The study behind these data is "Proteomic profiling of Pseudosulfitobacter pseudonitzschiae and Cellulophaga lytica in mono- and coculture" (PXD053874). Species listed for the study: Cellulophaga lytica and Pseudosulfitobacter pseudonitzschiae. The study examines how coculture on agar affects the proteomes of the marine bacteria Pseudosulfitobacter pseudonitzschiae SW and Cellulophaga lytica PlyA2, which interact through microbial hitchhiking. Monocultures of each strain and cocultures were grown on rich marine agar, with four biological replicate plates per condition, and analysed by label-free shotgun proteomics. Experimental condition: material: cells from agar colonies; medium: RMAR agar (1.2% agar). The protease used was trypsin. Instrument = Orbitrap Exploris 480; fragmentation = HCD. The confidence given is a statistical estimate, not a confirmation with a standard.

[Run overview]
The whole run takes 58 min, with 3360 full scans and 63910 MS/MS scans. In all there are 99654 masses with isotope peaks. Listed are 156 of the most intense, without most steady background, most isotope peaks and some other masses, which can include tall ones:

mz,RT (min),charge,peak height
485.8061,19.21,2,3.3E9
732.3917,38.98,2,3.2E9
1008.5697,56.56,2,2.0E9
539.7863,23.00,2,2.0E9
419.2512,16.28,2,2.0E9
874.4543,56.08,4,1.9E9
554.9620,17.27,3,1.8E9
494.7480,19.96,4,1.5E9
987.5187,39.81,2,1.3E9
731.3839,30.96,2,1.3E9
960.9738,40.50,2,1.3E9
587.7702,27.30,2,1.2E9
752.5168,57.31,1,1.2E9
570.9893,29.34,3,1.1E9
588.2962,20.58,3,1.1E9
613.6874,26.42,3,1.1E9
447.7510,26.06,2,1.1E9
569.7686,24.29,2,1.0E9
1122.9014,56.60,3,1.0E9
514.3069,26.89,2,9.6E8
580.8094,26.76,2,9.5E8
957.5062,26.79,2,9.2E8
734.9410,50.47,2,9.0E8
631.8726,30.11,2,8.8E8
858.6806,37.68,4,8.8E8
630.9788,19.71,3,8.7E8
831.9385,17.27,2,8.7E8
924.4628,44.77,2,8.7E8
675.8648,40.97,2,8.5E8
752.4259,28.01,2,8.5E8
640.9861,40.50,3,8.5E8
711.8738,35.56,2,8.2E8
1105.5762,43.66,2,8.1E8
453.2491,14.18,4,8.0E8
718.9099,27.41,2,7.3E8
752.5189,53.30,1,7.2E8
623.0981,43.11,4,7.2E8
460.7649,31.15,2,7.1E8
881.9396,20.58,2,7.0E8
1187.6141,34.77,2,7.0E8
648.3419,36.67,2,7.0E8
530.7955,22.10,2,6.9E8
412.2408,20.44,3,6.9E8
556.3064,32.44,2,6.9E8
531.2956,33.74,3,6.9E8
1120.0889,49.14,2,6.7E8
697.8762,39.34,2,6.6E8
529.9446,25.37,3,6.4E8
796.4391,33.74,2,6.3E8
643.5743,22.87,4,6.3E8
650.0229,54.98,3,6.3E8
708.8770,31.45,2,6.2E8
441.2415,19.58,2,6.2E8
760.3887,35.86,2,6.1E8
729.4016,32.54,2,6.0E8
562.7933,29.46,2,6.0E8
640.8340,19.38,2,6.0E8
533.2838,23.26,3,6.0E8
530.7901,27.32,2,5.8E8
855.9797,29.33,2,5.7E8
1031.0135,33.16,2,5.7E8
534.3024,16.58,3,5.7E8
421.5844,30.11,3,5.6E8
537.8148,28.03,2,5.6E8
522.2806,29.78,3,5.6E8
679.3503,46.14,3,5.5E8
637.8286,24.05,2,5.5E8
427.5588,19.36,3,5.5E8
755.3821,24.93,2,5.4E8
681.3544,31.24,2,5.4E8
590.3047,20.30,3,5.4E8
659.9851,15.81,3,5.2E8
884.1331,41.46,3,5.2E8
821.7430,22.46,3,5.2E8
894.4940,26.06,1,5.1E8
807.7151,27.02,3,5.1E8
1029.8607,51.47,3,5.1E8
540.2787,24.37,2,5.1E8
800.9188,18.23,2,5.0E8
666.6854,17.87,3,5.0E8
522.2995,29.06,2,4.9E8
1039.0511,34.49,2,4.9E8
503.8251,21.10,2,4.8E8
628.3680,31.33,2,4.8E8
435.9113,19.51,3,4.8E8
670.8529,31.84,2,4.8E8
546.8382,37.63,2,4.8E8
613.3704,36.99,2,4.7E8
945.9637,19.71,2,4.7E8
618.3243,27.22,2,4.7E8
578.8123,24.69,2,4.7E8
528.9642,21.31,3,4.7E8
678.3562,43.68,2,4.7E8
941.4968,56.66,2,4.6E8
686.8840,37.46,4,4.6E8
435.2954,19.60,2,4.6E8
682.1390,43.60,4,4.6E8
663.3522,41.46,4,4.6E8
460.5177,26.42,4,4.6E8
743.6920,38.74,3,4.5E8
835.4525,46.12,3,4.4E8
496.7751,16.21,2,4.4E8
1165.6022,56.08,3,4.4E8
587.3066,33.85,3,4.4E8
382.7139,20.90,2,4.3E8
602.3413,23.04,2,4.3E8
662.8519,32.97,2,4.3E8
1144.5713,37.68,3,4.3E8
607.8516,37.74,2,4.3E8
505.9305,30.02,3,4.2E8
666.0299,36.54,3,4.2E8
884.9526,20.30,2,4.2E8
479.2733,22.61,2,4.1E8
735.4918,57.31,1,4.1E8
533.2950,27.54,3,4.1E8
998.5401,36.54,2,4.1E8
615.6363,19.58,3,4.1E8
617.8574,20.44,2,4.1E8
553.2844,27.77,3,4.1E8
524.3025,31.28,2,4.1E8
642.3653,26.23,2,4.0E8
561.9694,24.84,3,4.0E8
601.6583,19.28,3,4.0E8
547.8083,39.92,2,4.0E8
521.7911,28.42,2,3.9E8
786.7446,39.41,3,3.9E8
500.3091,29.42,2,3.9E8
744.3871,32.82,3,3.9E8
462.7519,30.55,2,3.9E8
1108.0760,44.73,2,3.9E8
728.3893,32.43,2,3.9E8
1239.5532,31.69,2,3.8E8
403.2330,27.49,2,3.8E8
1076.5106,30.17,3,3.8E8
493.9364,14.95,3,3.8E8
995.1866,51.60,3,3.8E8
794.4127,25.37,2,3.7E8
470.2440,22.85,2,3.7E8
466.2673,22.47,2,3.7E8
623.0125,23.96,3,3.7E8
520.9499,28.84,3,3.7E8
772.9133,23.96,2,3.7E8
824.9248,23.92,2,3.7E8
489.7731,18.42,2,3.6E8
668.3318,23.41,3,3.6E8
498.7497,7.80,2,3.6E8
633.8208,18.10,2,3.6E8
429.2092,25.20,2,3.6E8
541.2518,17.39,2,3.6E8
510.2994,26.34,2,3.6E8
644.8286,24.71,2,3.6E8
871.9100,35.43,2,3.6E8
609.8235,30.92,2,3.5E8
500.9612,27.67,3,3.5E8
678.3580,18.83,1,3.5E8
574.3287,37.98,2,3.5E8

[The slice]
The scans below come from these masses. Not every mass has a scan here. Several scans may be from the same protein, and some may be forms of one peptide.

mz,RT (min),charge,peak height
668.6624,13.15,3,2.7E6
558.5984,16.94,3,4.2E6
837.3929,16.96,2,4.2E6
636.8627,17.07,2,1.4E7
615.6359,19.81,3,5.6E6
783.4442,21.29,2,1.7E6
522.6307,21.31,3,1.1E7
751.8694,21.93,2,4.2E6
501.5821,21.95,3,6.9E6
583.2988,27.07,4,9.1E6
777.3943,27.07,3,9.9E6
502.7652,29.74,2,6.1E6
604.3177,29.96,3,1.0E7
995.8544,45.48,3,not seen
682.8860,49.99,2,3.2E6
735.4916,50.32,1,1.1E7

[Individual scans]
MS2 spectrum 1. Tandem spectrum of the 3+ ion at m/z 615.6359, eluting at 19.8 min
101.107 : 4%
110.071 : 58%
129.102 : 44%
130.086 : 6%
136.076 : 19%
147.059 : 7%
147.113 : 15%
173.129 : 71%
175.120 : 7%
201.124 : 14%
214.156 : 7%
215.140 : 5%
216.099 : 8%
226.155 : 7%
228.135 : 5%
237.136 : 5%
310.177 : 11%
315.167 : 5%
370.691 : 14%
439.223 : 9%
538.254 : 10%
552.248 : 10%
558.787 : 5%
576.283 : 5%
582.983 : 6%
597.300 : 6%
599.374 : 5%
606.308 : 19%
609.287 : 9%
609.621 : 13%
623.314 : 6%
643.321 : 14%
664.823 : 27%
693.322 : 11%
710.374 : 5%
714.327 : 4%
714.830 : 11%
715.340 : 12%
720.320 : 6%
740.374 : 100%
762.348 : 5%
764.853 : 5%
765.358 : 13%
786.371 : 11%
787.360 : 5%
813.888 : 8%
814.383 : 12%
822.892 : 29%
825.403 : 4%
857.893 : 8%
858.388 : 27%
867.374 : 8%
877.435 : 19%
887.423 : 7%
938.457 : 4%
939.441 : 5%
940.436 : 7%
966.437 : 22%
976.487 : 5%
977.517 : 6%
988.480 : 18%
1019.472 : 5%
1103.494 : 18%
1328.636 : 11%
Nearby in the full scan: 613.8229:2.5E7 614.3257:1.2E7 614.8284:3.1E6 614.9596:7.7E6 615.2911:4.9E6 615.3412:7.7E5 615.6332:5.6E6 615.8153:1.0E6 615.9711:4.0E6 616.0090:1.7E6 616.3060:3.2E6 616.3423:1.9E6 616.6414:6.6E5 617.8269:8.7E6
Rank 1: KGETGGYC[+71.0371]VHPGFTYR with an M+2 precursor
Confidence: 90%
Assigned peaks: a1 (101.107), immonium H (110.071), immonium Y (136.076), y1 (175.120), internal TGG (216.099), internal VH (237.136), b3 (315.167), y6²⁺ (370.691), y3 (439.223), b10²⁺ (552.248), prec-NH3³⁺ (609.287), prec-NH3³⁺ isotope (609.621), y5 (643.321), b7 (693.322), y12²⁺ (714.327), y12²⁺ isotope (714.830), y6 (740.374), y13²⁺ (764.853), y13²⁺ isotope (765.358), y15²⁺ (857.893), y15²⁺ isotope (858.388), b8 (867.374), y7 (877.435), b9 (966.437), y8 (976.487), b10 (1103.494)

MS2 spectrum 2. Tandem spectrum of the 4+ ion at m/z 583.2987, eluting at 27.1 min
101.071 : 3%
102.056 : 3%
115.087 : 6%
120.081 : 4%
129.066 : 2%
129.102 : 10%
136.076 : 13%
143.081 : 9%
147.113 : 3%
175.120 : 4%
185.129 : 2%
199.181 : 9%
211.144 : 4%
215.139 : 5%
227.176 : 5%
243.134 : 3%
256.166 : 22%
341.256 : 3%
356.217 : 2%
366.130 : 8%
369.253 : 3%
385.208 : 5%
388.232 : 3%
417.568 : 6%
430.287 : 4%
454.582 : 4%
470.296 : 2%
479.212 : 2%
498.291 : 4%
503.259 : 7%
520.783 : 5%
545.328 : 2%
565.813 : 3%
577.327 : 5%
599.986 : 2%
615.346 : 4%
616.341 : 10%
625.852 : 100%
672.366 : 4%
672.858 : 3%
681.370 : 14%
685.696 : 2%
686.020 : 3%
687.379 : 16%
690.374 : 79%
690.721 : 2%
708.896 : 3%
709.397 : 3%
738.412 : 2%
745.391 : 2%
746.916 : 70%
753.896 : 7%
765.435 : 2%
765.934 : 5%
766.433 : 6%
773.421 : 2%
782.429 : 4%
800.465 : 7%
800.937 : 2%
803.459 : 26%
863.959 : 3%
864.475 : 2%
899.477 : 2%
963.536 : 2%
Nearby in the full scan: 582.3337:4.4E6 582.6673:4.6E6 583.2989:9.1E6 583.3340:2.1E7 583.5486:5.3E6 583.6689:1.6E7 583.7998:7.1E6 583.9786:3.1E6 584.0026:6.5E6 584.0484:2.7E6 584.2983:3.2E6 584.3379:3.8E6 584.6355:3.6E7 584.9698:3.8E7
Rank 1: GAEQFAYEQGFKKENLLTEK
Confidence: 90%
Assigned peaks: a2 (101.071), immonium E (102.056), immonium F (120.081), b2 (129.066), y1-H2O (129.102), immonium Y (136.076), y1 (147.113), y15³⁺ (599.986), y12-H2O²⁺ (708.896), y12-NH3²⁺ (709.397), y13-H2O²⁺ (773.421), y13²⁺ (782.429), y14²⁺ (863.959), y15²⁺ (899.477)

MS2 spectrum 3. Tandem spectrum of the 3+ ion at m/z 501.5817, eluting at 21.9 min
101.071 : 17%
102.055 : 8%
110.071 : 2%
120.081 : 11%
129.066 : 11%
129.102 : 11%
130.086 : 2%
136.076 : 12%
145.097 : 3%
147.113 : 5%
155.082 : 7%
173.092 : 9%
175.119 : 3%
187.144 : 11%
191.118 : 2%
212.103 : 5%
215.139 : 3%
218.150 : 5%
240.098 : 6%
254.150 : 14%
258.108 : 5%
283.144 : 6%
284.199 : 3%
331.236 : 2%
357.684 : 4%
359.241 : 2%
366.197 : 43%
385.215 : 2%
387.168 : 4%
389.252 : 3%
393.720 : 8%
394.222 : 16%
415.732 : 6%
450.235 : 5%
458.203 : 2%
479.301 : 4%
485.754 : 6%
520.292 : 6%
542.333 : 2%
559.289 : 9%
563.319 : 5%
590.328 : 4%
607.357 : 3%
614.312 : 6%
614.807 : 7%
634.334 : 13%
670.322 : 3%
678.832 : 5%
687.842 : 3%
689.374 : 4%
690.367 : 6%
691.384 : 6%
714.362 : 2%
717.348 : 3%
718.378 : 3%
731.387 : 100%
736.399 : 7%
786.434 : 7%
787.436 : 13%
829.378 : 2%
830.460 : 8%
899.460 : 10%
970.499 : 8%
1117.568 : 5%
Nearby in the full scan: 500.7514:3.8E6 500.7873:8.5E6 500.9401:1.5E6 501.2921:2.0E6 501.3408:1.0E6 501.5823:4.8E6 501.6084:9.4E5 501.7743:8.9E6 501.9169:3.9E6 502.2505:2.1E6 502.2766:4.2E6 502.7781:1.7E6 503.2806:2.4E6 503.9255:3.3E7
Against scan 2, this peptide measures about 827.44 Da lighter. Recurring here: scan 2's b2 and y1. Shifted by that mass, divided by the ion's charge: scan 2's y14²⁺ to 450.235 (y7²⁺ here), y15²⁺ to 485.754 (y8²⁺ here).
Rank 1: GAEQFAYEQGFKK
Confidence: 99%
Assigned peaks: a2 (101.071), immonium E (102.055), immonium F (120.081), b2 (129.066), y1-H2O (129.102), y1-NH3 (130.086), immonium Y (136.076), y1 (147.113), b3-H2O (240.098), b3 (258.108), y7²⁺ (450.235), y4 (479.301), y8²⁺ (485.754), y9²⁺ (559.289), y5-NH3 (590.328), y5 (607.357), y10-H2O²⁺ (614.312), y10-NH3²⁺ (614.807), y11-H2O²⁺ (678.832), y11²⁺ (687.842), y6 (736.399), y7 (899.460), y8 (970.499), y9 (1117.568)
Another precursor seems to contribute: ATVPNMTIR, charge 2, m/z 501.77; its peaks: b2 (173.092), y1 (175.119), y3 (389.252), y4 (520.292), y5 (634.334), y6 (731.387), y7 (830.460)

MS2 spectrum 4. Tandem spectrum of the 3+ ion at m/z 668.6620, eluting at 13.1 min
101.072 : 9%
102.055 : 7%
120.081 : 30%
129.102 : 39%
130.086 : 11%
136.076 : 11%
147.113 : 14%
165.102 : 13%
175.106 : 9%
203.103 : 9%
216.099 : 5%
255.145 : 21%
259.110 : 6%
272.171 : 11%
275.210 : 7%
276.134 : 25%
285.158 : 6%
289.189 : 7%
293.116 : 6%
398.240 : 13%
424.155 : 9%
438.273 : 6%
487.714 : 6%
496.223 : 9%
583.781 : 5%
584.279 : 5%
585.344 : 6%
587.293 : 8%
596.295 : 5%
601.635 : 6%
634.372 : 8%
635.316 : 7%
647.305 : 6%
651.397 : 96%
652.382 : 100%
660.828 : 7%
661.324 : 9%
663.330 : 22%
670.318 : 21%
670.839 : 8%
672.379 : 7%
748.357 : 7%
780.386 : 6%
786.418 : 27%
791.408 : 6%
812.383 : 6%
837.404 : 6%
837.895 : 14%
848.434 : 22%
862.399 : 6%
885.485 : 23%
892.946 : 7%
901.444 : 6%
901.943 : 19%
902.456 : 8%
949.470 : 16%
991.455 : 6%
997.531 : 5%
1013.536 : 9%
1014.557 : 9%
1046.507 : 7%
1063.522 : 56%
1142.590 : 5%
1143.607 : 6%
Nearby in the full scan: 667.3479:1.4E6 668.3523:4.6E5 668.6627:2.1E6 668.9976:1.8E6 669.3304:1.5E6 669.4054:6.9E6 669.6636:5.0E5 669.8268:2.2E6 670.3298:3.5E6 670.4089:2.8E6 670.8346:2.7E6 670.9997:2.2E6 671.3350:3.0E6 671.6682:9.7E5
Rank 1: TTKDSNTNEQVNSFYKK
Confidence: 99%
Assigned peaks: immonium Q (101.072), immonium E (102.055), immonium F (120.081), y1-H2O (129.102), y1-NH3 (130.086), immonium Y (136.076), y1 (147.113), a2 (175.106), b2 (203.103), y2 (275.210), y3 (438.273), b9-NH3²⁺ (487.714), b9²⁺ (496.223), y4 (585.344), b6 (647.305), y11-NH3²⁺ (670.839), y5 (672.379), b7 (748.357), y6 (786.418), y14²⁺ (837.404), b8 (862.399), y7 (885.485), y15²⁺ (901.444), y8 (1013.536), y9 (1142.590)

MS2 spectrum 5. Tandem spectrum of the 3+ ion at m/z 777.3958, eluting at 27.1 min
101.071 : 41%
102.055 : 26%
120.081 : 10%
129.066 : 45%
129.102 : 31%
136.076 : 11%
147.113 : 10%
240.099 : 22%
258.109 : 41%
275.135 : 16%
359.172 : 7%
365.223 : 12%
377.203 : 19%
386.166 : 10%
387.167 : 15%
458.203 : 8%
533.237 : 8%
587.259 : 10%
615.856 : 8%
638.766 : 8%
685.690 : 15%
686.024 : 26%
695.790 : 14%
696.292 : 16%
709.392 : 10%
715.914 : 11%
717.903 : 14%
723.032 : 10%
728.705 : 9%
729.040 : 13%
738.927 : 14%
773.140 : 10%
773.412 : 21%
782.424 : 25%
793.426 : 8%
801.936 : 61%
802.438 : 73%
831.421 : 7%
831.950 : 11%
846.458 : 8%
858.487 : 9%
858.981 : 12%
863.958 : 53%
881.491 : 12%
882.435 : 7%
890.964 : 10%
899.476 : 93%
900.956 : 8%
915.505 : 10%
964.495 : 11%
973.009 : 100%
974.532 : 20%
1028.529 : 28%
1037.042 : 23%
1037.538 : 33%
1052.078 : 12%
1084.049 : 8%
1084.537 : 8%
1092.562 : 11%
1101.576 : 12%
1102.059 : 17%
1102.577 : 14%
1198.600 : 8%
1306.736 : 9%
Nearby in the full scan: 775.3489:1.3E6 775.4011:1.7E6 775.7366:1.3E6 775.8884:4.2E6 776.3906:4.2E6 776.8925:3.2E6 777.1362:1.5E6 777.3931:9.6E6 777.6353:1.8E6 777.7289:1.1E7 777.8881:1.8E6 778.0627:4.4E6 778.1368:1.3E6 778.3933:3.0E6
The same neutral mass as scan 2, in a different charge state and at about the same time. The peaks in common include that scan's b2, y1, y13²⁺, y14²⁺ and y15²⁺.
Rank 1: GAEQFAYEQGFKKENLLTEK
Confidence: 99%
Assigned peaks: a2 (101.071), immonium E (102.055), immonium F (120.081), b2 (129.066), y1-H2O (129.102), immonium Y (136.076), y1 (147.113), b3-H2O (240.099), b3 (258.109), y3 (377.203), b4 (386.166), b5 (533.237), y12-NH3²⁺ (709.392), y12²⁺ (717.903), y13-H2O²⁺ (773.412), y13²⁺ (782.424), y7 (846.458), y14²⁺ (863.958), y15-NH3²⁺ (890.964), y15²⁺ (899.476), y16-NH3²⁺ (964.495), y16²⁺ (973.009), y17-NH3²⁺ (1028.529), y17²⁺ (1037.042), y17²⁺ isotope (1037.538), y18-H2O²⁺ (1092.562), y11 (1306.736)

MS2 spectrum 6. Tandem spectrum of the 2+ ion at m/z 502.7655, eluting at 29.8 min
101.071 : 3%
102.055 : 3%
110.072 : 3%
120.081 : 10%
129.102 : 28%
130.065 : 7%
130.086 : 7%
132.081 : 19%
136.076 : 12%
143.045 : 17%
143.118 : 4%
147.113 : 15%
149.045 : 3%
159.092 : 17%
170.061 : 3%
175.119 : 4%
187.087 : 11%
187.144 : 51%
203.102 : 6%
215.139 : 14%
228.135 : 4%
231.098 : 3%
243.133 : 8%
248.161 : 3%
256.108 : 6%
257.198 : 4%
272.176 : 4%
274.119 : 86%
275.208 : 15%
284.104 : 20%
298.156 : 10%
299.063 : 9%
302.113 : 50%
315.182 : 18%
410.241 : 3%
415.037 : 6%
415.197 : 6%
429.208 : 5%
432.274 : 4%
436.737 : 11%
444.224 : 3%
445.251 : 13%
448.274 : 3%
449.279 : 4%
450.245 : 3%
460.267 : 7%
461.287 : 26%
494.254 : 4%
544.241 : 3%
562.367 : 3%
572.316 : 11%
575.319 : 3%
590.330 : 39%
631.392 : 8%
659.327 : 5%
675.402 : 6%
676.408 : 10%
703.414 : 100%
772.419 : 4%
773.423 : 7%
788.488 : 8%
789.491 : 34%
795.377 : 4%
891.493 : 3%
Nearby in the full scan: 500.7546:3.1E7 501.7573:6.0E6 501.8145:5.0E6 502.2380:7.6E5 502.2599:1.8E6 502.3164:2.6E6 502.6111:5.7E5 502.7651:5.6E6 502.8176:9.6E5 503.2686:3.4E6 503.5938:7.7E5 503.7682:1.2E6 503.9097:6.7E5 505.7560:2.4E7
Rank 1: DWLEWKK
Confidence: 99%
Assigned peaks: immonium E (102.055), y1-H2O (129.102), y1-NH3 (130.086), y1 (147.113), immonium W (159.092), internal LE-CO (215.139), internal LE (243.133), y2-H2O (257.198), a2 (274.119), y2 (275.208), b2-H2O (284.104), b2 (302.113), internal WK (315.182), b3 (415.197), y6-NH3²⁺ (436.737), internal EWK (444.224), y6²⁺ (445.251), y3 (461.287), prec-NH3²⁺ (494.254), b4 (544.241), y4-H2O (572.316), y4 (590.330), y5 (703.414)

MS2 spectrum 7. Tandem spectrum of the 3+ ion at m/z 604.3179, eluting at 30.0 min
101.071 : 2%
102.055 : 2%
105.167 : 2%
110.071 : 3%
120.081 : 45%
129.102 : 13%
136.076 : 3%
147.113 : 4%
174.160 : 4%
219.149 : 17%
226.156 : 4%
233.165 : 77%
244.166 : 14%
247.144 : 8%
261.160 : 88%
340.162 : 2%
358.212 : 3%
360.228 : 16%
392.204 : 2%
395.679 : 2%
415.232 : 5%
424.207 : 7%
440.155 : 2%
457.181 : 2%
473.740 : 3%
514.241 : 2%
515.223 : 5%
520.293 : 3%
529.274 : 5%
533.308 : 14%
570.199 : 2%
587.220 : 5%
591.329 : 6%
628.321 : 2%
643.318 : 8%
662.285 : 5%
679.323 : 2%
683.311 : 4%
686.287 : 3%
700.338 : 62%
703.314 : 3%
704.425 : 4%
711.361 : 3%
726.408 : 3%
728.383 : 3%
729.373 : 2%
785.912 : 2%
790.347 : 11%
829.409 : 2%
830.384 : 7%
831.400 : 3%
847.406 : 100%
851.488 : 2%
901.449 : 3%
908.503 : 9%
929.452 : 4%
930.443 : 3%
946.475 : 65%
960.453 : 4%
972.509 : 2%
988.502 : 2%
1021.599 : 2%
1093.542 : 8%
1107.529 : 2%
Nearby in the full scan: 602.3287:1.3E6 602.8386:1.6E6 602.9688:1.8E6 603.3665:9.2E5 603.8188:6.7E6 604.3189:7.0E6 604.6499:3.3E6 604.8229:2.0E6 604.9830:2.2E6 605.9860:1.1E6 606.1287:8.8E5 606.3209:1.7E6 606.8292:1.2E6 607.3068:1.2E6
Rank 1: NREDFQIGFLAMNKK
Confidence: 90%
Assigned peaks: immonium Q (101.071), immonium E (102.055), immonium F (120.081), y1-H2O (129.102), y1 (147.113), b6²⁺ (395.679), b4 (515.223), y4 (520.293), y5 (591.329), b5 (662.285), y6 (704.425), b6 (790.347), y7 (851.488), y8 (908.503), b8 (960.453), y9 (1021.599), b9 (1107.529)
Another precursor seems to contribute: LFVFGNNGNPK, charge 2, m/z 603.82; its peaks: y2 (244.166), b2 (261.160), y3 (358.212), b3 (360.228), y4 (415.232), y5 (529.274), y6 (643.318), y7 (700.338), y8 (847.406), y9 (946.475), y10 (1093.542)

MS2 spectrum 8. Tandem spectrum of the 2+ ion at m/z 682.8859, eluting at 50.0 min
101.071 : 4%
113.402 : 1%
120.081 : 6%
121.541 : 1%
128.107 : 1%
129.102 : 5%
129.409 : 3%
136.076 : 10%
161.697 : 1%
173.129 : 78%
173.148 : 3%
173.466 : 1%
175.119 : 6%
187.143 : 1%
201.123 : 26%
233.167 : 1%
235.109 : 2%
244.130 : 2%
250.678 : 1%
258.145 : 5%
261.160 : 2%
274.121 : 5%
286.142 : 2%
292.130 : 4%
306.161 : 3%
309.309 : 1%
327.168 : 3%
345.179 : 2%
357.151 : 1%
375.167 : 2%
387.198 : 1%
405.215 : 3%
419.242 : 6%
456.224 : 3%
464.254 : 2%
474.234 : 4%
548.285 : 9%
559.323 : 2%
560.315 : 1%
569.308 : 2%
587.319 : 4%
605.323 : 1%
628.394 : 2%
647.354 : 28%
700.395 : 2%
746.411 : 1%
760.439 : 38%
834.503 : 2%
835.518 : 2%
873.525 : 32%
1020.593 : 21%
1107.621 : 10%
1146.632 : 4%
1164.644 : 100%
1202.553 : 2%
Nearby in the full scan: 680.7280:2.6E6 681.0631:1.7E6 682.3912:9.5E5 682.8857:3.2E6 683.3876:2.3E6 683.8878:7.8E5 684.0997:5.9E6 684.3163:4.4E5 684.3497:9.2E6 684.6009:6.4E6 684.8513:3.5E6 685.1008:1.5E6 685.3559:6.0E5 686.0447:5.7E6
Rank 1: TVGSFLIVELMR
Confidence: 99%
Assigned peaks: immonium F (120.081), a2 (173.129), y1 (175.119), b2 (201.123), internal SF (235.109), internal VGS (244.130), b3 (258.145), internal FL (261.160), internal GSF-H2O (274.121), internal GSF (292.130), y2 (306.161), b4-H2O (327.168), b4 (345.179), internal GSFL (405.215), y3 (419.242), b5-H2O (474.234), y4 (548.285), b6-H2O (587.319), b6 (605.323), y5 (647.354), b7-H2O (700.395), y6 (760.439), y7 (873.525), y8 (1020.593), y9 (1107.621), y10-H2O (1146.632), y10 (1164.644)

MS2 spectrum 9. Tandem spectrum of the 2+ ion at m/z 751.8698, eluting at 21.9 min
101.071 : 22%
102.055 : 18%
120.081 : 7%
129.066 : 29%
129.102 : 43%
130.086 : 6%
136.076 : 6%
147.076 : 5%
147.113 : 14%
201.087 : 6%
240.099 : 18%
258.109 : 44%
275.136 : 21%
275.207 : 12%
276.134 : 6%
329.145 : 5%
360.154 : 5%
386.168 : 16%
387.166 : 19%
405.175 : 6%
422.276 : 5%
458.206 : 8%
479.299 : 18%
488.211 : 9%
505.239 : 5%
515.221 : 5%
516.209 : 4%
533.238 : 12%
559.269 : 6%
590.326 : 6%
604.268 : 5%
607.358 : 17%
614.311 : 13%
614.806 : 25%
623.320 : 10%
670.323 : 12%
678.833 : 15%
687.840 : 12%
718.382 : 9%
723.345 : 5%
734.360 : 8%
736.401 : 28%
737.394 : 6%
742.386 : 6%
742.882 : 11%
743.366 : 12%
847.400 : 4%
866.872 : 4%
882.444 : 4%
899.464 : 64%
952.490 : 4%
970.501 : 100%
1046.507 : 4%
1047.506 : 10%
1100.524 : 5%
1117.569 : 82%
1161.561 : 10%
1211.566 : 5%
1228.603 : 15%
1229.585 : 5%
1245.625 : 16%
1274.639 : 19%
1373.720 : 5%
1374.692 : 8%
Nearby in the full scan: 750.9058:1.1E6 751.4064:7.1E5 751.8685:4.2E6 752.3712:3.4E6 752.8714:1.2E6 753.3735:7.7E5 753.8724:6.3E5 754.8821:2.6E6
The same neutral mass as scan 3, at another charge and at about the same time. The peaks in common include that scan's y1, y4, y5, y6, y7, y8, y9 and y11²⁺.
Rank 1: GAEQFAYEQGFKK
Confidence: 99%
Assigned peaks: a2 (101.071), immonium E (102.055), immonium F (120.081), b2 (129.066), y1-H2O (129.102), y1-NH3 (130.086), immonium Y (136.076), y1 (147.113), internal AE (201.087), b3-H2O (240.099), b3 (258.109), y2 (275.207), internal QF (276.134), internal AEQ (329.145), b4 (386.168), internal EQF-H2O (387.166), internal EQF (405.175), y3 (422.276), y4 (479.299), a5 (505.239), b5-H2O (515.221), b5-NH3 (516.209), b5 (533.238), y5-NH3 (590.326), b6 (604.268), y5 (607.358), y10-H2O²⁺ (614.311), y10-NH3²⁺ (614.806), y10²⁺ (623.320), y11-H2O²⁺ (678.833), y11²⁺ (687.840), y6-H2O (718.382), y6 (736.401), y7-NH3 (882.444), y7 (899.464), y8-H2O (952.490), y8 (970.501), y9 (1117.569), y10-NH3 (1228.603), y10 (1245.625)

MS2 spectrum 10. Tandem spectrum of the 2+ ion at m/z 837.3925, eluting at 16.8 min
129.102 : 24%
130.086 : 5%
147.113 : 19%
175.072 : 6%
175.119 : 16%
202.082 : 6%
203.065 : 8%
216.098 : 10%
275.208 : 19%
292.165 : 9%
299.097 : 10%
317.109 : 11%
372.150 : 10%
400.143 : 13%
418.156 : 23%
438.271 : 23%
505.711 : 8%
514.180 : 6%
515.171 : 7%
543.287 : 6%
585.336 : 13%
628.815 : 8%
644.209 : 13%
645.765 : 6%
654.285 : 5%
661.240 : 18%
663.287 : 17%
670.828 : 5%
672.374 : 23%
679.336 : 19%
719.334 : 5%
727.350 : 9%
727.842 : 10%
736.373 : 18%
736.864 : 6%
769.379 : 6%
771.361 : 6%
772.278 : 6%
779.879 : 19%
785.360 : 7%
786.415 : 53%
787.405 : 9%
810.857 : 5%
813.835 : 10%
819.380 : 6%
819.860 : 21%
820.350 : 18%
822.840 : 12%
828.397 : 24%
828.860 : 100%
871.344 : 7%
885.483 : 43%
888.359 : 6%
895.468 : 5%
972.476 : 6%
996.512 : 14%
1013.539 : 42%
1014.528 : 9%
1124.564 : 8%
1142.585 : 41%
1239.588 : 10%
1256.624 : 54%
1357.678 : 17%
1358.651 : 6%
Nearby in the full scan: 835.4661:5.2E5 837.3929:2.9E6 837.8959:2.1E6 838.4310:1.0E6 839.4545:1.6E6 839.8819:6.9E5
Against scan 4, this peptide measures about 330.19 Da lighter. Shared peaks include that scan's y2, y3, y4, y5, y6, y7, y8 and y9. Shifted by that mass: that scan's b6 to 317.109 (b3 here), b7 to 418.156 (b4 here).
Rank 1: DSNTNEQVNSFYKK
Confidence: 99%
Assigned peaks: y1-H2O (129.102), y1-NH3 (130.086), y1 (147.113), a2 (175.072), internal SN (202.082), b2 (203.065), internal NT (216.098), y2 (275.208), internal YK (292.165), b3-H2O (299.097), b3 (317.109), internal NEQ (372.150), b4-H2O (400.143), b4 (418.156), y3 (438.271), b5-NH3 (515.171), y4 (585.336), y10²⁺ (628.815), b6-NH3 (644.209), b6 (661.240), y11-NH3²⁺ (670.828), y5 (672.374), y11²⁺ (679.336), y12-H2O²⁺ (727.350), y12-NH3²⁺ (727.842), y6-NH3 (769.379), y13-NH3²⁺ (771.361), b7-NH3 (772.278), y13²⁺ (779.879), y6 (786.415), prec-H2O²⁺ (828.397), b8-NH3 (871.344), y7 (885.483), b8 (888.359), y8-NH3 (996.512), y8 (1013.539), y9-H2O (1124.564), y9 (1142.585), y10-NH3 (1239.588), y10 (1256.624), y11 (1357.678)

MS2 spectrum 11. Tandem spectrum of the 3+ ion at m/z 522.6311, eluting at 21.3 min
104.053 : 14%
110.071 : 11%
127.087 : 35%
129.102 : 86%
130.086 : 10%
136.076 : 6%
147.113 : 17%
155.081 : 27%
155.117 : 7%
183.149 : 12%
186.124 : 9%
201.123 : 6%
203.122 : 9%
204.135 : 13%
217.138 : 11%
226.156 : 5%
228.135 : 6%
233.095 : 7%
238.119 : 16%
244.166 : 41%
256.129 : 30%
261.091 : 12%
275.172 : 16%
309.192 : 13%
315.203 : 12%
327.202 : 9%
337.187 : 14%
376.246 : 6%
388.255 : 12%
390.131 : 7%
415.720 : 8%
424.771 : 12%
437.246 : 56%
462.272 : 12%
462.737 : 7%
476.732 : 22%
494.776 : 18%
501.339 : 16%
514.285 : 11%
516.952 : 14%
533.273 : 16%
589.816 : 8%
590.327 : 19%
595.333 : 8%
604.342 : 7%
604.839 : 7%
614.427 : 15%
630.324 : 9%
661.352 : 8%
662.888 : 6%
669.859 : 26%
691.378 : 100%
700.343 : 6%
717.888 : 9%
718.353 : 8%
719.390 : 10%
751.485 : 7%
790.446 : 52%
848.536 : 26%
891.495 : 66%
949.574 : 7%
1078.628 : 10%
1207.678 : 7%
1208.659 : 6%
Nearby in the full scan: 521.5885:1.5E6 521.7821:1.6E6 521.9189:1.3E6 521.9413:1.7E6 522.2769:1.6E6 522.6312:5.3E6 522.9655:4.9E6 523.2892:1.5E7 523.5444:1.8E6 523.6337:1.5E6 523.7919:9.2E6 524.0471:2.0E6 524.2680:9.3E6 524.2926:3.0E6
Rank 1: KVMEETPHIILAGK
Confidence: 99%
Assigned peaks: immonium M (104.053), immonium H (110.071), y1-H2O (129.102), y1-NH3 (130.086), y1 (147.113), y2-H2O (186.124), y2 (204.135), y3 (275.172), y7²⁺ (376.246), y4 (388.255), internal MEE (390.131), y8²⁺ (424.771), b8²⁺ (476.732), y5 (501.339), prec-NH3³⁺ (516.952), b9²⁺ (533.273), b10²⁺ (589.816), y11-H2O²⁺ (595.333), y11²⁺ (604.342), y11²⁺ isotope (604.839), y6 (614.427), y12-NH3²⁺ (661.352), y12²⁺ (669.859), b6 (718.353), y13²⁺ (719.390), y7 (751.485), y8 (848.536), y10 (1078.628), y11 (1207.678)
Another precursor seems to contribute: GPTVTQFAPK, charge 2, m/z 523.29; its peaks: b2 (155.081), y2 (244.166), b3 (256.129), y3 (315.203), y4 (462.272), y5 (590.327), y6 (691.378), y7 (790.446), y8 (891.495)

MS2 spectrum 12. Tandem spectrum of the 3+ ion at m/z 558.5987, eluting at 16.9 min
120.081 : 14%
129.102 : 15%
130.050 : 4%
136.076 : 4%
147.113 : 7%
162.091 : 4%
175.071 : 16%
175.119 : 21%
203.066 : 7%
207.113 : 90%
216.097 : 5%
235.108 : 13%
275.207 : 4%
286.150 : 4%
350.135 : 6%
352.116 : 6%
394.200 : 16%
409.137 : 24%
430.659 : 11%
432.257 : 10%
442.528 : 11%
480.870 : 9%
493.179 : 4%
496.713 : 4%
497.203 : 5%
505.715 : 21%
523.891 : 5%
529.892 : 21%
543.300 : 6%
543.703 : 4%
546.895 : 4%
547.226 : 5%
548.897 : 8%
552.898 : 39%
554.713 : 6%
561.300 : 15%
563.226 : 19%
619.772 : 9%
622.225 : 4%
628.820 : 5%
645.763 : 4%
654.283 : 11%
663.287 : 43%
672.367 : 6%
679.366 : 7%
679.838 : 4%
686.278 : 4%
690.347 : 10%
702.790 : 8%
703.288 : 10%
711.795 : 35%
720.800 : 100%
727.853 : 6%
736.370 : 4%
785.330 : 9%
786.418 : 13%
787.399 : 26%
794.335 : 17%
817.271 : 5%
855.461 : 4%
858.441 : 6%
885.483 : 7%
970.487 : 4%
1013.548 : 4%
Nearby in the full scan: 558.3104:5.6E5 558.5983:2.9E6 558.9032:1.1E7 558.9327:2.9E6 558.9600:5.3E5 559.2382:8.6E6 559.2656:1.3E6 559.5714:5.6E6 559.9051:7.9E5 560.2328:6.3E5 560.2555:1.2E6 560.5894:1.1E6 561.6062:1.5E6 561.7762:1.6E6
The same neutral mass as scan 10, in a different charge state and at about the same time. Recurring here: scan 10's b2, y1, y2, y5, y6, y7, y8 and y10²⁺.
Rank 1: DSNTNEQVNSFYKK
Confidence: 90%
Assigned peaks: immonium F (120.081), y1-H2O (129.102), immonium Y (136.076), y1 (147.113), a2 (175.071), b2 (203.066), y2 (275.207), y10²⁺ (628.820), y5 (672.367), y12-NH3²⁺ (727.853), y12²⁺ (736.370), y6 (786.418), y7 (885.483), y8 (1013.548)

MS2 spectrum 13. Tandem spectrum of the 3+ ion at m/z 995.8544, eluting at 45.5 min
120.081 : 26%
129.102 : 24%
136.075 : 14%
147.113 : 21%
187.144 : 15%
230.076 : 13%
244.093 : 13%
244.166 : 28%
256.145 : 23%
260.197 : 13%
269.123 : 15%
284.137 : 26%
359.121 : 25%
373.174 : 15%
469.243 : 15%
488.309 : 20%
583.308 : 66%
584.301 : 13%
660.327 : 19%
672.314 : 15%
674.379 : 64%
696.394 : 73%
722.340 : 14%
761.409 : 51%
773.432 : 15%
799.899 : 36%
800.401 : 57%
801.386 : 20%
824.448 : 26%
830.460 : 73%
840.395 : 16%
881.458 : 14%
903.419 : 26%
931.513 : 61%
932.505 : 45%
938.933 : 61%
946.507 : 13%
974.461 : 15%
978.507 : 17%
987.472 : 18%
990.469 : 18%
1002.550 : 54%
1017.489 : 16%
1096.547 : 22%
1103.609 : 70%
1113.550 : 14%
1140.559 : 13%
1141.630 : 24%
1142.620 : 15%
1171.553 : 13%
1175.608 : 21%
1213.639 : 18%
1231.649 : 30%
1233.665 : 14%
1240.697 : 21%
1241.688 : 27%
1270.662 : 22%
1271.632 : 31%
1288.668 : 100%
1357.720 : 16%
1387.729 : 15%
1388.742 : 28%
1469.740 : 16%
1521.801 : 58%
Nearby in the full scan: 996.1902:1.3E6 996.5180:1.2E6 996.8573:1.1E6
Rank 1: IGDSPIIGAGLFVDNEVGGATATGVGEEVIK
Confidence: 99%
Assigned peaks: immonium F (120.081), y1-H2O (129.102), y1 (147.113), internal DN (230.076), internal NE (244.093), y2 (260.197), internal DNE (359.121), b4 (373.174), y4 (488.309), b6 (583.308), y6 (674.379), b7 (696.394), y7 (773.432), b9 (824.448), y8 (830.460), b10 (881.458), y9 (931.513), y10 (1002.550), y11 (1103.609), b12 (1141.630), y13-H2O (1213.639), y13 (1231.649), b13 (1240.697), y14-H2O (1270.662), y14-NH3 (1271.632), y14 (1288.668), y15 (1387.729), b15 (1469.740)

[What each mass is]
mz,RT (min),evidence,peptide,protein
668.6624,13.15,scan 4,TTKDSNTNEQVNSFYKK,N(4)-(Beta-N-acetylglucosaminyl)-L-asparaginase (F0RC34)
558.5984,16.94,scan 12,DSNTNEQVNSFYKK,N(4)-(Beta-N-acetylglucosaminyl)-L-asparaginase (F0RC34)
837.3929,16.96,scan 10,DSNTNEQVNSFYKK,N(4)-(Beta-N-acetylglucosaminyl)-L-asparaginase (F0RC34)
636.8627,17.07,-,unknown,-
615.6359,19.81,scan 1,KGETGGYC[+71.0371]VHPGFTYR with an M+2 precursor,N(4)-(Beta-N-acetylglucosaminyl)-L-asparaginase (F0RC34)
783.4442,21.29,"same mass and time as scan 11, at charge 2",KVMEETPHIILAGK,N(4)-(Beta-N-acetylglucosaminyl)-L-asparaginase (F0RC34)
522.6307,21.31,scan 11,KVMEETPHIILAGK,N(4)-(Beta-N-acetylglucosaminyl)-L-asparaginase (F0RC34)
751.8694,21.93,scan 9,GAEQFAYEQGFKK,N(4)-(Beta-N-acetylglucosaminyl)-L-asparaginase (F0RC34)
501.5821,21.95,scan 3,GAEQFAYEQGFKK,N(4)-(Beta-N-acetylglucosaminyl)-L-asparaginase (F0RC34)
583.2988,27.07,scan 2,GAEQFAYEQGFKKENLLTEK,N(4)-(Beta-N-acetylglucosaminyl)-L-asparaginase (F0RC34)
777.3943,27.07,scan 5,GAEQFAYEQGFKKENLLTEK,N(4)-(Beta-N-acetylglucosaminyl)-L-asparaginase (F0RC34)
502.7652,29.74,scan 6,DWLEWKK,N(4)-(Beta-N-acetylglucosaminyl)-L-asparaginase (F0RC34)
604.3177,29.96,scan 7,NREDFQIGFLAMNKK,N(4)-(Beta-N-acetylglucosaminyl)-L-asparaginase (F0RC34)
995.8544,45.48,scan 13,IGDSPIIGAGLFVDNEVGGATATGVGEEVIK,N(4)-(Beta-N-acetylglucosaminyl)-L-asparaginase (F0RC34)
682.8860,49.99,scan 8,TVGSFLIVELMR,N(4)-(Beta-N-acetylglucosaminyl)-L-asparaginase (F0RC34)
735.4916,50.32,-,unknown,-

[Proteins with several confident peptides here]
- Scans 1, 2, 3, 4, 5, 6, 7, 8, 9, 10, 11, 12 and 13: 10 peptides of N(4)-(Beta-N-acetylglucosaminyl)-L-asparaginase (Celly_1845, F0RC34). These scans cover residues 131-164, 168-174, 218-260, 282-311 and 313-329 of its 336 residues.